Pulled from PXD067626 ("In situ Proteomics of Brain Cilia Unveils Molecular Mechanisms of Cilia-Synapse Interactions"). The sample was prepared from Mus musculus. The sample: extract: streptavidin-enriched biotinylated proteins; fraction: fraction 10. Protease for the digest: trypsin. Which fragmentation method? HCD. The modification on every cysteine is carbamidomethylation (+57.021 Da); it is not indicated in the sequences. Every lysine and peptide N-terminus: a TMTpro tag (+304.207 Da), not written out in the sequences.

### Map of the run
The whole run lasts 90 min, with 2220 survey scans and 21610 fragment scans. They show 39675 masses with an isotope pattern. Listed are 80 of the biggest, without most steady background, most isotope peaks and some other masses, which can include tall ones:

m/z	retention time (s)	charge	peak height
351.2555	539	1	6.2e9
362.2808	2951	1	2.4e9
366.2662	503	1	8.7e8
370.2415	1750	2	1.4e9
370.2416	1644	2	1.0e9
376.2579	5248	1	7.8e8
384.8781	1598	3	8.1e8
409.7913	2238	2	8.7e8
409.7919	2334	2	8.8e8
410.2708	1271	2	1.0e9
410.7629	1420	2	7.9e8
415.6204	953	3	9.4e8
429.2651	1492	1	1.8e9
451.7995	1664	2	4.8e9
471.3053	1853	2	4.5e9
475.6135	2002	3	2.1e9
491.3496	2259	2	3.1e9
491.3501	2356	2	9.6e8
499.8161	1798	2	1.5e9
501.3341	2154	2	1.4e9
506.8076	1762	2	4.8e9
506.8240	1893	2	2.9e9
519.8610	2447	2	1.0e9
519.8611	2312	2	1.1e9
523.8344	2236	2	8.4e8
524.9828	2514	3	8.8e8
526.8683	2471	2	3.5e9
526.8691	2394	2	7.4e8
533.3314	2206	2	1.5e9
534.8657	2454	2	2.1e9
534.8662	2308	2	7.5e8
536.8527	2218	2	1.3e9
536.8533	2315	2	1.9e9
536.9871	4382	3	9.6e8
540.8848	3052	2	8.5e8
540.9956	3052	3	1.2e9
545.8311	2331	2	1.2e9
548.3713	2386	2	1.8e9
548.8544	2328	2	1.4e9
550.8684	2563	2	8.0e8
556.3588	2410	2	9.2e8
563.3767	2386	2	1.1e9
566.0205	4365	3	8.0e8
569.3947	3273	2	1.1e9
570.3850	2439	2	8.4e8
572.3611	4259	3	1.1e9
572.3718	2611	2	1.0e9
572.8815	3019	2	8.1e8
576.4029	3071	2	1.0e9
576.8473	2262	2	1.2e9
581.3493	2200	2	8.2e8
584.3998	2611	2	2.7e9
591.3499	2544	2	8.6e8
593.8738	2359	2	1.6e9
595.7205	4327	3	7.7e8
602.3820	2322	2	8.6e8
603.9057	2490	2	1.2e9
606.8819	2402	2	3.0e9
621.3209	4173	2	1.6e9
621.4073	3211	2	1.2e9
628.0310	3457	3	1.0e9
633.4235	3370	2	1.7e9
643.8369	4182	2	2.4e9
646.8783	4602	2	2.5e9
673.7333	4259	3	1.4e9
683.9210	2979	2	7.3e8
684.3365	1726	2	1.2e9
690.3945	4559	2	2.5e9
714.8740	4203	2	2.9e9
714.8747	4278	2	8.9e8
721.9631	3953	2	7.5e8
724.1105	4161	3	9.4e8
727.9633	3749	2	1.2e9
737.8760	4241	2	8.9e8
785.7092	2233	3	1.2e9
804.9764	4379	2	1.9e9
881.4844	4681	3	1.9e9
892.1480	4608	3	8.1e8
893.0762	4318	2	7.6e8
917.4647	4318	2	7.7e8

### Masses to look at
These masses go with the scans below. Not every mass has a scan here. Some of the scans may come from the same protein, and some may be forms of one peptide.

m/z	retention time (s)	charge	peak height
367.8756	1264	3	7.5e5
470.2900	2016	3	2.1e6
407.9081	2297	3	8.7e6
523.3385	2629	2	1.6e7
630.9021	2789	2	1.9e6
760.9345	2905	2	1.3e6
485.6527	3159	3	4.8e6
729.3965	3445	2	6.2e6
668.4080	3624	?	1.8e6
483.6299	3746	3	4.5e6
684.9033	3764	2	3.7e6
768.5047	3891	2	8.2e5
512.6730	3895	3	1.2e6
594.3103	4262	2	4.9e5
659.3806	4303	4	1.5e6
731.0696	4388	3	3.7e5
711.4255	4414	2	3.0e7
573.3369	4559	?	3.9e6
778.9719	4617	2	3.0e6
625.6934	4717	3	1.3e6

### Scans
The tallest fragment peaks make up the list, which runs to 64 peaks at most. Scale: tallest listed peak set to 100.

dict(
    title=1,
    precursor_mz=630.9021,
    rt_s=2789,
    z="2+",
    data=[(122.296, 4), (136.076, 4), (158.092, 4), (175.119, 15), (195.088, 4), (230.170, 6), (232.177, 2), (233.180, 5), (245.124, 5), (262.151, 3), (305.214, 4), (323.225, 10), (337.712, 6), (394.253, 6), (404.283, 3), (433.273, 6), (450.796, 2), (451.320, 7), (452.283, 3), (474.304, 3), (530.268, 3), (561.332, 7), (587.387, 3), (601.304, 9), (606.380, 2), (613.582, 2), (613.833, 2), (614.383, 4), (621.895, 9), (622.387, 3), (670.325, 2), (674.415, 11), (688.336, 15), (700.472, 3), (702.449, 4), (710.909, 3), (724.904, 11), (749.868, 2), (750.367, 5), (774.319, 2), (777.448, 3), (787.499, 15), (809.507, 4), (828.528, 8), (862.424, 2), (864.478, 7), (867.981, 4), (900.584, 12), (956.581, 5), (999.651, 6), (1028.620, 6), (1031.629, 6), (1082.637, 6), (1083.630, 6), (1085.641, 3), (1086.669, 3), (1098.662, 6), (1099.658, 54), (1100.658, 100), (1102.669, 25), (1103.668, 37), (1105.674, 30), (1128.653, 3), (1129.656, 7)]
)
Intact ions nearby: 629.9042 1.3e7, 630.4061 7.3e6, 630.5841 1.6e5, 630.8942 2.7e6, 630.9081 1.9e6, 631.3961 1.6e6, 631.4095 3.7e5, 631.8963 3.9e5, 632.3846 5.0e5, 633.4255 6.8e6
Best match: QQLLLVSR - high
Marked peaks:
  158.092 y1-NH3
  175.119 y1
  245.124 y2-NH3
  262.151 y2
  305.214 whole tag
  433.273 b1
  474.304 y4
  561.332 b2
  587.387 y5
  621.895 prec-H2O++
  622.387 prec-NH3++
  674.415 b3
  700.472 y6
  787.499 b4
  828.528 y7
  900.584 b5
  999.651 b6

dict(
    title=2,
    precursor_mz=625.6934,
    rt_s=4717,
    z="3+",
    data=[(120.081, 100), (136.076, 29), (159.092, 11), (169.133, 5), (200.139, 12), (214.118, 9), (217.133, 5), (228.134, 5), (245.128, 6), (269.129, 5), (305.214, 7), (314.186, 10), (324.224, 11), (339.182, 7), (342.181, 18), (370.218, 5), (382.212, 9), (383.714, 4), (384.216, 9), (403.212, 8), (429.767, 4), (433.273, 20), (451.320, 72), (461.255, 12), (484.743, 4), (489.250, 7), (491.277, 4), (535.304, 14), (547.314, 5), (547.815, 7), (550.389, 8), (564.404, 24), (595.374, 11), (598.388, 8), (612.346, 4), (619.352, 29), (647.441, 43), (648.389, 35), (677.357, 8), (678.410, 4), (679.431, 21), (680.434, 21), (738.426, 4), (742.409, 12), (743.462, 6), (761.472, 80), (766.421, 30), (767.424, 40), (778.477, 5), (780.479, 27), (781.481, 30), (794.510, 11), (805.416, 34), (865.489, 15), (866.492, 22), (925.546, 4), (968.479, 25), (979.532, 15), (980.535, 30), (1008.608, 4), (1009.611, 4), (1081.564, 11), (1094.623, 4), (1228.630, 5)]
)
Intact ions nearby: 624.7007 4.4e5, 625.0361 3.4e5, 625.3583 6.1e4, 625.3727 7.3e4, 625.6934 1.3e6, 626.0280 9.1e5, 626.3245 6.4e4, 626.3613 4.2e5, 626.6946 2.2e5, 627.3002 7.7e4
Best match: EGWQYLFPVK - high
Marked peaks:
  120.081 immonium F
  136.076 immonium Y
  159.092 immonium W
  305.214 whole tag
  324.224 y3++
  451.320 y1
  491.277 b2
  550.389 y2
  647.441 y3
  677.357 b3
  794.510 y4
  805.416 b4
  968.479 b5
  1081.564 b6
  1228.630 b7

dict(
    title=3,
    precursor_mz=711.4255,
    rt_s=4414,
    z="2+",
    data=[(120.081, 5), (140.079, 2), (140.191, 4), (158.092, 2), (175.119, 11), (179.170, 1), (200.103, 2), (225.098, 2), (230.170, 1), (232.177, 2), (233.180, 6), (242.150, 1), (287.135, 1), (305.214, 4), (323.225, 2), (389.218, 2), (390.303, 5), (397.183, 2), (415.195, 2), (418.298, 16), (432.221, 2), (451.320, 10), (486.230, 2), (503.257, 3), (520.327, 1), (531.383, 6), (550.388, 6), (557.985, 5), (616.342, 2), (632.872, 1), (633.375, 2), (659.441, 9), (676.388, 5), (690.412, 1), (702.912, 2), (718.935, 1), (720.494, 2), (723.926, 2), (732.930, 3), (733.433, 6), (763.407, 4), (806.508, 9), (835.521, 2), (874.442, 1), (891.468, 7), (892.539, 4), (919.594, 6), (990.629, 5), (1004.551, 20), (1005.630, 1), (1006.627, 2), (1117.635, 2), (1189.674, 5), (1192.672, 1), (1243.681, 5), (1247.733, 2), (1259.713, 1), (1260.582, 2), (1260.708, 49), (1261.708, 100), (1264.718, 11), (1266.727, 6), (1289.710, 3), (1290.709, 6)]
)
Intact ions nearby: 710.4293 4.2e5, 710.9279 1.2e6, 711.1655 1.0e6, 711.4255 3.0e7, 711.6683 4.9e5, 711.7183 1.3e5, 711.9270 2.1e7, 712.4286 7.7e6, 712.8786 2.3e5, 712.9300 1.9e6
Best match: IIQFIAQER - high
Marked peaks:
  120.081 immonium F
  158.092 y1-NH3
  175.119 y1
  287.135 y2-NH3
  305.214 whole tag
  389.218 internal-IQF
  390.303 a1
  415.195 y3-NH3
  418.298 b1
  432.221 y3
  486.230 y4-NH3
  503.257 y4
  531.383 b2
  616.342 y5
  659.441 b3
  702.912 prec-NH3++
  763.407 y6
  806.508 b4
  874.442 y7-NH3
  891.468 y7
  919.594 b5
  990.629 b6
  1004.551 y8
  1247.733 b8

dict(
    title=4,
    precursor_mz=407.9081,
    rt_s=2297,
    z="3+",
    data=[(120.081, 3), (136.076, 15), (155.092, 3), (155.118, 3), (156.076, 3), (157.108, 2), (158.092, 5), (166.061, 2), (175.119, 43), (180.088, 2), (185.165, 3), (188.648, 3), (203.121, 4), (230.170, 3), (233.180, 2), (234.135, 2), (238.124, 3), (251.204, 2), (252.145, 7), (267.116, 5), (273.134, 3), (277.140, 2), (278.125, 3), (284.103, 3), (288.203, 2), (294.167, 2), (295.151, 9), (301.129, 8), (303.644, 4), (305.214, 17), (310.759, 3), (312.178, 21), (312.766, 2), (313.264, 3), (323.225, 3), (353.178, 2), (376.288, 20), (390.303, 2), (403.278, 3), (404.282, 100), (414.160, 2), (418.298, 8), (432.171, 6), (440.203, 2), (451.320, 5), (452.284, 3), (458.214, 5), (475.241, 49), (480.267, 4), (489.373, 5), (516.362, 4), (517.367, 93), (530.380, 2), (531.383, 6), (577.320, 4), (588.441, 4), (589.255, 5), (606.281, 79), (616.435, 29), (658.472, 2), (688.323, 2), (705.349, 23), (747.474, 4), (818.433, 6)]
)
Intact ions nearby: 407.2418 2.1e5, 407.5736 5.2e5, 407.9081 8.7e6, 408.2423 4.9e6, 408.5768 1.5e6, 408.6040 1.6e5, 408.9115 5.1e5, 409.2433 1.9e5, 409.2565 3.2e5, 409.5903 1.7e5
Best match: VLVMYHR - high
Marked peaks:
  136.076 immonium Y
  157.108 y1-H2O
  158.092 y1-NH3
  175.119 y1
  238.124 y3++
  273.134 internal-YH-CO
  294.167 y2-H2O
  295.151 y2-NH3
  301.129 internal-YH
  303.644 y4++
  305.214 whole tag
  312.178 y2
  353.178 y5++
  376.288 a1
  404.282 b1
  432.171 internal-MYH
  458.214 y3-NH3
  475.241 y3
  489.373 a2
  517.367 b2
  588.441 a3
  589.255 y4-NH3
  606.281 y4
  616.435 b3
  688.323 y5-NH3
  705.349 y5
  747.474 b4
  818.433 y6

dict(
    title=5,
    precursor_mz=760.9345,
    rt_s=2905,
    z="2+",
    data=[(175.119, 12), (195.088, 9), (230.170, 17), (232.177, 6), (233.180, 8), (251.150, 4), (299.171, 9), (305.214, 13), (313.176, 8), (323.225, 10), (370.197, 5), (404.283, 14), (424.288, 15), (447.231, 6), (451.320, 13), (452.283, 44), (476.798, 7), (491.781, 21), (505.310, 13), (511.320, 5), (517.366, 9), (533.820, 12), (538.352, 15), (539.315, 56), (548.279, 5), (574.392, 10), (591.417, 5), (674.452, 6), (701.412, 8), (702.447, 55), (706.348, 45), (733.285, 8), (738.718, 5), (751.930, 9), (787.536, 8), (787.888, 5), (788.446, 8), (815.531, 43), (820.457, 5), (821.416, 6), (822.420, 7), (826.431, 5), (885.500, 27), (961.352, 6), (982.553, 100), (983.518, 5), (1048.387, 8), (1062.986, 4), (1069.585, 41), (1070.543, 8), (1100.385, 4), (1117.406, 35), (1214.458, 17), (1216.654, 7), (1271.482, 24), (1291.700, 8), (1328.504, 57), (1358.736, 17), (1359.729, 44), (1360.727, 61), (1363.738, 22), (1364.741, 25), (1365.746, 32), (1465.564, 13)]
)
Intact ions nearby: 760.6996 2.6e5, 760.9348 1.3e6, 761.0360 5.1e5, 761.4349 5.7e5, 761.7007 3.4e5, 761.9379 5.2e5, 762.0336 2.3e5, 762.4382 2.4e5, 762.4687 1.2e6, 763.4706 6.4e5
Best match: FSPPSYSK - high
Marked peaks:
  305.214 whole tag
  424.288 a1
  451.320 y1
  452.283 b1
  491.781 y6++
  511.320 a2
  538.352 y2
  539.315 b2
  701.412 y3
  751.930 prec-H2O++
  788.446 y4
  820.457 b5
  885.500 y5
  982.553 y6
  983.518 b6
  1069.585 y7
  1070.543 b7

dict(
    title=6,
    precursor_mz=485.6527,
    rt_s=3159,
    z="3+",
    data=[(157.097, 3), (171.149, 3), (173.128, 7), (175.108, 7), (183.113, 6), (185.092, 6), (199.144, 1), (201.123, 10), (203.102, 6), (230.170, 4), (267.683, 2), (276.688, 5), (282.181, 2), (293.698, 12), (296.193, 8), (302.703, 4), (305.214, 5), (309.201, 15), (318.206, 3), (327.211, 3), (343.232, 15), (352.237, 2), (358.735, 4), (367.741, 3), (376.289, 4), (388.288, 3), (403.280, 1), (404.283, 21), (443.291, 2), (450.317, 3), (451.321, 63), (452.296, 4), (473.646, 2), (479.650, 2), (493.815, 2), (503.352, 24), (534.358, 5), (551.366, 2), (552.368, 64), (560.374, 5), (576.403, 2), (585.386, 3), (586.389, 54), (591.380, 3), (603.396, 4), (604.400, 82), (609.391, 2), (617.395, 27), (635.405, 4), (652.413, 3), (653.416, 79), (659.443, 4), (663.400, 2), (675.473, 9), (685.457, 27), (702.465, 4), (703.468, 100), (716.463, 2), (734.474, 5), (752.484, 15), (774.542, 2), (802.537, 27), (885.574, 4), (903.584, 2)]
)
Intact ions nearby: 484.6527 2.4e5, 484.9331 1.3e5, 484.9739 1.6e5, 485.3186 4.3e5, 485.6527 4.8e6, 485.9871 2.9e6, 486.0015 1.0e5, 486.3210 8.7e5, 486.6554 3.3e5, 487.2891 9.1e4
Best match: VVTVVTTK - high
Marked peaks:
  171.149 internal-VV-CO
  173.128 internal-VT-CO
  175.108 internal-TT-CO
  183.113 internal-VT-H2O
  185.092 internal-TT-H2O
  199.144 internal-VV
  201.123 internal-VT
  203.102 internal-TT
  267.683 y2-H2O++
  276.688 y2++
  305.214 whole tag
  318.206 y3-H2O++
  327.211 y3++
  367.741 y4-H2O++
  376.289 a1
  404.283 b1
  451.321 y1
  479.650 prec-H2O+++
  503.352 b2
  534.358 y2-H2O
  552.368 y2
  576.403 a3
  586.389 b3-H2O
  604.400 b3
  635.405 y3-H2O
  653.416 y3
  675.473 a4
  685.457 b4-H2O
  703.468 b4
  734.474 y4-H2O
  752.484 y4
  774.542 a5
  802.537 b5
  885.574 b6-H2O
  903.584 b6

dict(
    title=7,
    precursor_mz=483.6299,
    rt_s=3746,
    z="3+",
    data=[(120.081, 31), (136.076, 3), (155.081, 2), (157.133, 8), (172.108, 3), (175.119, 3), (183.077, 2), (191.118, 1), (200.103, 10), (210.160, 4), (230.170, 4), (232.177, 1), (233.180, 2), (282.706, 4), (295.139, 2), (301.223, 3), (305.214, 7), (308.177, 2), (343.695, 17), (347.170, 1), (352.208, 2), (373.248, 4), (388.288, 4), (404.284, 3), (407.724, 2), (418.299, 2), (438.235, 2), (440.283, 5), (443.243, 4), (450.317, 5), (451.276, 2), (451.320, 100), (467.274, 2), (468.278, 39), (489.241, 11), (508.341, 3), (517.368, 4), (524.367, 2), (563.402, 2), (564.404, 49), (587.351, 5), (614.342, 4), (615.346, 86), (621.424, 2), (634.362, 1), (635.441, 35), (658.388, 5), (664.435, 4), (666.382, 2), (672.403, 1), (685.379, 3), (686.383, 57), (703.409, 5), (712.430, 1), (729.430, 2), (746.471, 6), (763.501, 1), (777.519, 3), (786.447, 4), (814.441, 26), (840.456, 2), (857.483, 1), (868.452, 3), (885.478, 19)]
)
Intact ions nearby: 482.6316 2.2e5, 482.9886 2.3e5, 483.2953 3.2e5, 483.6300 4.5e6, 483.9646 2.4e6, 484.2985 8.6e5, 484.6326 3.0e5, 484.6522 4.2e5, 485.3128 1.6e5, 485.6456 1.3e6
Best match: YFAQALK - high
Marked peaks:
  120.081 immonium F
  136.076 immonium Y
  172.108 internal-AQ-CO
  200.103 internal-AQ
  282.706 y2++
  305.214 whole tag
  347.170 internal-FAQ
  440.283 a1
  451.320 y1
  468.278 b1
  564.404 y2
  587.351 a2
  615.346 b2
  635.441 y3
  658.388 a3
  686.383 b3
  746.471 y4-NH3
  763.501 y4
  786.447 a4
  814.441 b4
  857.483 a5
  868.452 b5-NH3
  885.478 b5

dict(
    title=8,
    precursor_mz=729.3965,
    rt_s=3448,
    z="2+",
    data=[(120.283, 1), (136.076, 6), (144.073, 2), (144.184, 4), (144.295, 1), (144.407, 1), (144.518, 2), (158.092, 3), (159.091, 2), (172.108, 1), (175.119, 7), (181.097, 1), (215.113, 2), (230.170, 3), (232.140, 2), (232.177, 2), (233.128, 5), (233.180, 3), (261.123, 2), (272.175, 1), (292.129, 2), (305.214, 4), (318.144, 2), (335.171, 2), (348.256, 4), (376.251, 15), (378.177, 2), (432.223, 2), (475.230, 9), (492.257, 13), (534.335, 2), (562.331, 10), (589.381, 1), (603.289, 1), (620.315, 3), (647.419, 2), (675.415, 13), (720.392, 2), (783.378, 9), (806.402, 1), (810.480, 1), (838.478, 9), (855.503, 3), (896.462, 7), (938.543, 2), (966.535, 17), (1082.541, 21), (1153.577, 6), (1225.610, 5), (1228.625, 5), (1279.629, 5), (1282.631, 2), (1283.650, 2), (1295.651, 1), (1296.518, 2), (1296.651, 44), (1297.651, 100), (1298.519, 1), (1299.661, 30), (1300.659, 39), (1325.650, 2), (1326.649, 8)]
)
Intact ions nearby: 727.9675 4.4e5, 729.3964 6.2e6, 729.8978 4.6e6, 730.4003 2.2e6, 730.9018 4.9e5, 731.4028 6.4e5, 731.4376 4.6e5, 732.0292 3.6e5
Best match: AWIYQPYGR - high
Marked peaks:
  136.076 immonium Y
  158.092 y1-NH3
  159.091 immonium W
  175.119 y1
  215.113 y2-NH3
  232.140 y2
  305.214 whole tag
  318.144 internal-PYG
  348.256 a1
  376.251 b1
  378.177 y3-NH3
  475.230 y4-NH3
  492.257 y4
  534.335 a2
  562.331 b2
  603.289 y5-NH3
  620.315 y5
  647.419 a3
  675.415 b3
  720.392 prec-H2O++
  783.378 y6
  810.480 a4
  838.478 b4
  896.462 y7
  938.543 a5
  966.535 b5
  1082.541 y8

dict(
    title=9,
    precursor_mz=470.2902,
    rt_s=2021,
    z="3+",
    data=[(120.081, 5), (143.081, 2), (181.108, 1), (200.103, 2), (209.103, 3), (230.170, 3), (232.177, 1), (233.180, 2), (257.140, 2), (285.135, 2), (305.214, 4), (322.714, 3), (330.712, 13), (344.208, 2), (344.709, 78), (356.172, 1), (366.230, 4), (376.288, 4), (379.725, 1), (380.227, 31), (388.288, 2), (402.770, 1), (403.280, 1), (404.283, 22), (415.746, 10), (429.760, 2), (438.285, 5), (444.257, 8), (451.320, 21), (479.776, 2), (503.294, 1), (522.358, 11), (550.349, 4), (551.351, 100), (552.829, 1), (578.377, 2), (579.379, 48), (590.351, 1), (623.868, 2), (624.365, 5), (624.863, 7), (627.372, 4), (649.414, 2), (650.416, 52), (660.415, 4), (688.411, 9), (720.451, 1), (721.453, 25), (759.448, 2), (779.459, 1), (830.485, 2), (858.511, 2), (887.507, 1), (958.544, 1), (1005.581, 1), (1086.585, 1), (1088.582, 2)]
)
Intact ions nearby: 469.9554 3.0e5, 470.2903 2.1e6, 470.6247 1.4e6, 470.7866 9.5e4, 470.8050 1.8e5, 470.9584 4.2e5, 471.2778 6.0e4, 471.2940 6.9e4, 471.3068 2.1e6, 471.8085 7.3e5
Best match: VFHAAGAK - high
Marked peaks:
  120.081 immonium F
  143.081 internal-AA
  181.108 internal-HA-CO
  200.103 internal-AAG
  209.103 internal-HA
  257.140 internal-FH-CO
  285.135 internal-FH
  305.214 whole tag
  344.709 b3++
  356.172 internal-FHA
  376.288 a1
  380.227 b4++
  404.283 b1
  415.746 b5++
  429.760 y6++
  444.257 b6++
  451.320 y1
  479.776 b7++
  503.294 y7++
  522.358 y2
  551.351 b2
  579.379 y3
  650.416 y4
  660.415 a3
  688.411 b3
  721.453 y5
  759.448 b4
  830.485 b5
  858.511 y6
  887.507 b6
  958.544 b7
  1005.581 y7

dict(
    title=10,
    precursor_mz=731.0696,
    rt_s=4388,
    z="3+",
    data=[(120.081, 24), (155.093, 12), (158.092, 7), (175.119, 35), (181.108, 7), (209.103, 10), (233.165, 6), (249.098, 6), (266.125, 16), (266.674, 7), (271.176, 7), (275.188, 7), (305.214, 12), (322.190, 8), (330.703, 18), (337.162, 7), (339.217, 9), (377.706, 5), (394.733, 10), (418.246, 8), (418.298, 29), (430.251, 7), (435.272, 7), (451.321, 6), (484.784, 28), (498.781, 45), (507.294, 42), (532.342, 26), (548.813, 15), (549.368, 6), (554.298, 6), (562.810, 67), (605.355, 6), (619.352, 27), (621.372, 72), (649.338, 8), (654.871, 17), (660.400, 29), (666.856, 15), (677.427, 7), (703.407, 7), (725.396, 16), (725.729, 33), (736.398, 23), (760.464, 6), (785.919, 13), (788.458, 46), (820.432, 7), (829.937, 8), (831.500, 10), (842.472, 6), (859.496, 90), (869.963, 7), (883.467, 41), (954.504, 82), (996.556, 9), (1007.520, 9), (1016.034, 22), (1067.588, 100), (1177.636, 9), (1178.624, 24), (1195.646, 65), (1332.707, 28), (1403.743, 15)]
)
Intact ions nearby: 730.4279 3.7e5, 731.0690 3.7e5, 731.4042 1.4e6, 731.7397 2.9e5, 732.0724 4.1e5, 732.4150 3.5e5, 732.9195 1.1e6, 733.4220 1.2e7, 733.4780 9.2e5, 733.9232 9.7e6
Best match: LNQQAHQLAFDSVFLR - high
Marked peaks:
  120.081 immonium F
  158.092 y1-NH3
  175.119 y1
  181.108 internal-AH-CO
  209.103 internal-AH
  266.125 internal-HQ
  271.176 y2-NH3
  305.214 whole tag
  337.162 internal-QAH
  418.246 y3-NH3
  418.298 b1
  435.272 y3
  498.781 b6++
  532.342 b2
  554.298 b7-NH3++
  562.810 b7++
  619.352 b8++
  621.372 y5
  654.871 b9++
  660.400 b3
  666.856 y11++
  725.396 prec-NH3+++
  725.729 prec-NH3+++ isotope
  736.398 y6
  760.464 a4
  785.919 b11++
  788.458 b4
  820.432 b12-H2O++
  831.500 a5
  842.472 b5-NH3
  859.496 b5
  869.963 b13-H2O++
  883.467 y7
  954.504 y8
  996.556 b6
  1067.588 y9
  1177.636 y10-H2O
  1178.624 y10-NH3
  1195.646 y10
  1332.707 y11
  1403.743 y12

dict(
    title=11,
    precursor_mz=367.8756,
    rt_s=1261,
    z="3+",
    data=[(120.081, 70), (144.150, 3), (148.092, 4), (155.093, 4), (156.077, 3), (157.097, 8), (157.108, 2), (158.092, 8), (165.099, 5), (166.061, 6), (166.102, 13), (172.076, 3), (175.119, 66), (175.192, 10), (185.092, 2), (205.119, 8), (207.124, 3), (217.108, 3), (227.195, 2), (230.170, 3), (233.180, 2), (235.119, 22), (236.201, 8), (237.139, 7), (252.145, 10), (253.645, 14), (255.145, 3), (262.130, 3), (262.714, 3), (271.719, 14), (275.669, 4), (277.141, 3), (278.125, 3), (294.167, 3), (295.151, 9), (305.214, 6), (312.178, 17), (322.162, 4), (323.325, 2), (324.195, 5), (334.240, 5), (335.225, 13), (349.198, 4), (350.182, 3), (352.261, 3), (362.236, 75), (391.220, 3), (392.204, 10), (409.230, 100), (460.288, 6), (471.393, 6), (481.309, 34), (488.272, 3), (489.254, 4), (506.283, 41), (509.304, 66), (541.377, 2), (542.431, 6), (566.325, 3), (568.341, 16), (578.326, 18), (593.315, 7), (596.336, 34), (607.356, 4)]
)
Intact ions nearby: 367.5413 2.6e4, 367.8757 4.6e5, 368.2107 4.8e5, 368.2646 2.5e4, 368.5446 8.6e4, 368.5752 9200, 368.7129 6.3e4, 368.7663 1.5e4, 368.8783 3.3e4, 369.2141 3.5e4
Best match: GFSPPHR - high
Marked peaks:
  120.081 immonium F
  157.097 internal-SP-CO
  157.108 y1-H2O
  158.092 y1-NH3
  175.119 y1
  185.092 internal-SP
  205.119 y3++
  207.124 internal-PH-CO
  235.119 internal-PH
  253.645 y4++
  294.167 y2-H2O
  295.151 y2-NH3
  305.214 whole tag
  312.178 y2
  334.240 a1
  362.236 b1
  391.220 y3-H2O
  392.204 y3-NH3
  409.230 y3
  481.309 a2
  488.272 y4-H2O
  489.254 y4-NH3
  506.283 y4
  509.304 b2
  568.341 a3
  578.326 b3-H2O
  593.315 y5
  596.336 b3

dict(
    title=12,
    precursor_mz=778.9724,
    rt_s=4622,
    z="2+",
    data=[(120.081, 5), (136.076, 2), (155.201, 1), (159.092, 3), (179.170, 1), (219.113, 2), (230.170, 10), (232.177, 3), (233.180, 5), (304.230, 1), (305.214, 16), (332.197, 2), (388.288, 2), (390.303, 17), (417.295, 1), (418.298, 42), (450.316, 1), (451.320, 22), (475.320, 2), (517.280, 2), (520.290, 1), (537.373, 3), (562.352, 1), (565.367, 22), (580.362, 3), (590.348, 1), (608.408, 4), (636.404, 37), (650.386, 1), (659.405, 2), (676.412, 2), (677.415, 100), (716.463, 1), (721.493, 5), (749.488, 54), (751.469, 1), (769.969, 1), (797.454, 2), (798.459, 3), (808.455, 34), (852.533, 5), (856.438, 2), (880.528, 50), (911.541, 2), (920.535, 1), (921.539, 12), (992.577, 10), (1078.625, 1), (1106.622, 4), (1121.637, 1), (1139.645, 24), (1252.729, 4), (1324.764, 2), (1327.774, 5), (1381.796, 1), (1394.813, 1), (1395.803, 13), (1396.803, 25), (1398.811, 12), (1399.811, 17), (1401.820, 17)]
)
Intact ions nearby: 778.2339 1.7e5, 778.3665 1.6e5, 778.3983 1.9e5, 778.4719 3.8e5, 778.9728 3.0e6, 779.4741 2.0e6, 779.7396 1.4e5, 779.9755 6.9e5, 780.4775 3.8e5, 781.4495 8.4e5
Best match: IFALMPEK - high
Marked peaks:
  120.081 immonium F
  219.113 internal-FA
  305.214 whole tag
  332.197 internal-FAL
  390.303 a1
  418.298 b1
  451.320 y1
  537.373 a2
  562.352 y2-H2O
  565.367 b2
  580.362 y2
  608.408 a3
  636.404 b3
  659.405 y3-H2O
  677.415 y3
  721.493 a4
  749.488 b4
  769.969 prec-H2O++
  808.455 y4
  852.533 a5
  880.528 b5
  921.539 y5
  992.577 y6
  1078.625 a7
  1106.622 b7
  1121.637 y7-H2O
  1139.645 y7

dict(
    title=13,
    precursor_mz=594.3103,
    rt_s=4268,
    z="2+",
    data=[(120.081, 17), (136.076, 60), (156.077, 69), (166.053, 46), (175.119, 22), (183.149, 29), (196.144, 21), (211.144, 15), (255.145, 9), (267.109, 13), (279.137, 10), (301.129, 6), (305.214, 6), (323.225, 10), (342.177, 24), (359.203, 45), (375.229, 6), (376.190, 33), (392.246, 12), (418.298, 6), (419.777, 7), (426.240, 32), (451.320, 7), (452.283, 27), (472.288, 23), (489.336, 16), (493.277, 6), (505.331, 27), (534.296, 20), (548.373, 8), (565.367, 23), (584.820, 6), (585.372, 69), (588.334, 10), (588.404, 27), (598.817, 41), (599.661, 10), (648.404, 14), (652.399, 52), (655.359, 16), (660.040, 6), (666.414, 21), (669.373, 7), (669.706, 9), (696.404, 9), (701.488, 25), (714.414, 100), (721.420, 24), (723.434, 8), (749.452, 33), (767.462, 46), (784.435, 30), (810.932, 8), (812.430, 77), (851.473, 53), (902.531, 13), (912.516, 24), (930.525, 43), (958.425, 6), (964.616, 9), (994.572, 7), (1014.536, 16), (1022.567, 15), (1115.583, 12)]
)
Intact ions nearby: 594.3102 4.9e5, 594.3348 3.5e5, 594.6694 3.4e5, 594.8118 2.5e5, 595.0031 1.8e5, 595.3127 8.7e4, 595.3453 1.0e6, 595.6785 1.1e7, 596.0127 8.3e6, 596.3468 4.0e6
Best match: SIFCPLM(ox) - high
Marked peaks:
  120.081 immonium F
  166.053 y1
  279.137 y2
  305.214 whole tag
  376.190 y3
  392.246 b1
  505.331 b2
  652.399 b3
  784.435 a4
  812.430 b4
  994.572 a6
  1022.567 b6

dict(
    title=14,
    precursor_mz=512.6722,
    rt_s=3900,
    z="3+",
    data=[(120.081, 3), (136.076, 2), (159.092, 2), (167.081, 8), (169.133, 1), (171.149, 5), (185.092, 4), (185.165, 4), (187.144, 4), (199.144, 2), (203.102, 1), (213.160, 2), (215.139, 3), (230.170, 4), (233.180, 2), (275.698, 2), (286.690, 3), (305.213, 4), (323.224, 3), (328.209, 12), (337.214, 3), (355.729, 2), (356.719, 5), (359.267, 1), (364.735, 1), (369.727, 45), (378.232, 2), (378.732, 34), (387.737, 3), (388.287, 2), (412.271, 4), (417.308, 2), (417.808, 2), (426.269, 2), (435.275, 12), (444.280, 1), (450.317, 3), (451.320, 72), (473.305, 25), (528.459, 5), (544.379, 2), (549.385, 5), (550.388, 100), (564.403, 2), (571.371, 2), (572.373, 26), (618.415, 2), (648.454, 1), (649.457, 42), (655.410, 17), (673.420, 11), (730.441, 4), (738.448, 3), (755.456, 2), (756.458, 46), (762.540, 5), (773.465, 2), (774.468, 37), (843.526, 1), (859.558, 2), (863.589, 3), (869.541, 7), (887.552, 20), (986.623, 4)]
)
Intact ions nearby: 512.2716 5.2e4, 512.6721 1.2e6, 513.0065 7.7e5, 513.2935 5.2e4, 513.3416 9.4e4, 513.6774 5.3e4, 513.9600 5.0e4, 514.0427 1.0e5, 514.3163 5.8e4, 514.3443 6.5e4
Best match: PAVTTLVVK - high
Marked peaks:
  171.149 internal-VV-CO
  185.092 internal-TT-H2O
  185.165 internal-LV-CO
  187.144 internal-TL-CO
  199.144 internal-VV
  203.102 internal-TT
  213.160 internal-LV
  215.139 internal-TL
  275.698 y2++
  305.213 whole tag
  451.320 y1
  473.305 b2
  544.379 a3
  550.388 y2
  572.373 b3
  649.457 y3
  655.410 b4-H2O
  673.420 b4
  756.458 b5-H2O
  762.540 y4
  774.468 b5
  859.558 a6
  863.589 y5
  869.541 b6-H2O
  887.552 b6
  986.623 b7

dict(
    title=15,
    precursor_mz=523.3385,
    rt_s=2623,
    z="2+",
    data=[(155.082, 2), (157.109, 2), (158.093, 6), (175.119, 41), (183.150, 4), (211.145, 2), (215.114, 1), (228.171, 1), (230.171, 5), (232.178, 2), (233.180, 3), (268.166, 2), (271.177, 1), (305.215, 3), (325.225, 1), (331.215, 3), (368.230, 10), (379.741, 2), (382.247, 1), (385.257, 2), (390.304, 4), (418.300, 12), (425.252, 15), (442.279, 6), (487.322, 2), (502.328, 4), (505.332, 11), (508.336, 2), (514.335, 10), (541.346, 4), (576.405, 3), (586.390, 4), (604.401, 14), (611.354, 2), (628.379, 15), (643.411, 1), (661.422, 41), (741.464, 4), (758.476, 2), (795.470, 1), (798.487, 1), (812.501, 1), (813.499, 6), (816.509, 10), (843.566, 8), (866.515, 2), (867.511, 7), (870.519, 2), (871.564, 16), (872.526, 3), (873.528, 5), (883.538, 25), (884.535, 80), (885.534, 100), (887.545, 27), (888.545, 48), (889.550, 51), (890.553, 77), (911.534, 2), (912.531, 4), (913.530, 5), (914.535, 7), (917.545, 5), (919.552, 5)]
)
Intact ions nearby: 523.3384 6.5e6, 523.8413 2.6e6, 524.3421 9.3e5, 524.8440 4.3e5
Best match: LSVGPLR - low or ISVGPIR - low
I/L variants: identical fragment masses.
Marked peaks, taking the likeliest candidate:
  157.109 y1-H2O
  158.093 y1-NH3
  175.119 y1
  268.166 internal-GPL
  271.177 y5++
  305.215 whole tag
  368.230 y3-NH3
  385.257 y3
  390.304 a1
  418.300 b1
  425.252 y4-NH3
  442.279 y4
  487.322 b2-H2O
  505.332 b2
  514.335 prec-H2O++
  541.346 y5
  576.405 a3
  586.390 b3-H2O
  604.401 b3
  611.354 y6-NH3
  628.379 y6
  643.411 b4-H2O
  661.422 b4
  758.476 b5
  843.566 a6
  871.564 b6

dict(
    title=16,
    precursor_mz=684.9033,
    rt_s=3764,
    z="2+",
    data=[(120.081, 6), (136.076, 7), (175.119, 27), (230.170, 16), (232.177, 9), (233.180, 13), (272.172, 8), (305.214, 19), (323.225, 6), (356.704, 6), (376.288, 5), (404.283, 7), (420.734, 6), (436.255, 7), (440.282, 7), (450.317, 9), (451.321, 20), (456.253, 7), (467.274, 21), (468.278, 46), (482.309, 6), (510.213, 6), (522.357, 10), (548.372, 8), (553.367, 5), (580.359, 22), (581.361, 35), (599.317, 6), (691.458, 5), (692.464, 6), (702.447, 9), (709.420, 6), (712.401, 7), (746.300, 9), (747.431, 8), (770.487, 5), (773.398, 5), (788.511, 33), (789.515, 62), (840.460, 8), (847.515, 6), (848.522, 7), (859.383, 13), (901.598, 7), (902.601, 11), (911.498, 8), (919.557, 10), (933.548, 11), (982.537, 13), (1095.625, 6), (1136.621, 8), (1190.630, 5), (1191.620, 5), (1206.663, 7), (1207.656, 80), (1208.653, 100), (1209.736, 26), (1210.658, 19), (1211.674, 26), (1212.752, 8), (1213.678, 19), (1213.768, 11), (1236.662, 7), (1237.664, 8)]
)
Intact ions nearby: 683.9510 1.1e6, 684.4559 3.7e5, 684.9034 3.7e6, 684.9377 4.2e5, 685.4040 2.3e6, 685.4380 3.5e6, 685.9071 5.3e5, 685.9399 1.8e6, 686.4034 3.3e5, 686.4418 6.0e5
Best match: MYLQAAIVR - fairly high
Marked peaks:
  136.076 immonium Y
  175.119 y1
  305.214 whole tag
  436.255 b1
  467.274 y8++
  599.317 b2
  712.401 b3
  770.487 y7
  840.460 b4
  911.498 b5
  933.548 y8
  982.537 b6
  1095.625 b7

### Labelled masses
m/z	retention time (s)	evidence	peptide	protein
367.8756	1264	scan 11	GFSPPHR	Ppp3cb
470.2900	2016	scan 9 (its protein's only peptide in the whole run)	VFHAAGAK	Dhrs7b (rests on one peptide)
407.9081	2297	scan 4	VLVMYHR	Cul2
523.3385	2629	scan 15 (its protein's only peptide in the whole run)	LSVGPLR (I or L uncertain)	Cntnap2 (or a close relative) (rests on one peptide)
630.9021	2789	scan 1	QQLLLVSR	Cog7
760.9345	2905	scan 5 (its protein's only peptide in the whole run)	FSPPSYSK	Atp9a (rests on one peptide)
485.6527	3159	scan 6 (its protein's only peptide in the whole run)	VVTVVTTK	Ddx46 (rests on one peptide)
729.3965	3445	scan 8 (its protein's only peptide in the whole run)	AWIYQPYGR	Arhgef9 (rests on one peptide)
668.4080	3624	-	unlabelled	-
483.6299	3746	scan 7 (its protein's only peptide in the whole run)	YFAQALK	Emc2 (rests on one peptide)
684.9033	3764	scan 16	MYLQAAIVR	Cul2
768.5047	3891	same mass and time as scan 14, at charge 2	PAVTTLVVK	Hcfc1
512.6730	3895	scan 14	PAVTTLVVK	Hcfc1
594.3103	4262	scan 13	SIFCPLM(ox)	Wdr13
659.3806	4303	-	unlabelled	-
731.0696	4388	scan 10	LNQQAHQLAFDSVFLR	Cog7
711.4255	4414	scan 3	IIQFIAQER	Fry
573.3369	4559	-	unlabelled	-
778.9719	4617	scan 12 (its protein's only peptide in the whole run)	IFALMPEK	Ptcd3 (rests on one peptide)
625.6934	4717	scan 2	EGWQYLFPVK	Zfyve26

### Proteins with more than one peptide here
- Scans 1 and 10: 2 peptides of Conserved oligomeric Golgi complex subunit 7 (Cog7, Q3UM29). These scans cover residues 574-589 and 592-599 of its 770 residues.
- Scans 4 and 16: 2 peptides of Cullin-2 (Cul2, Q9D4H8). These scans cover residues 83-89 and 678-686 of its 745 residues.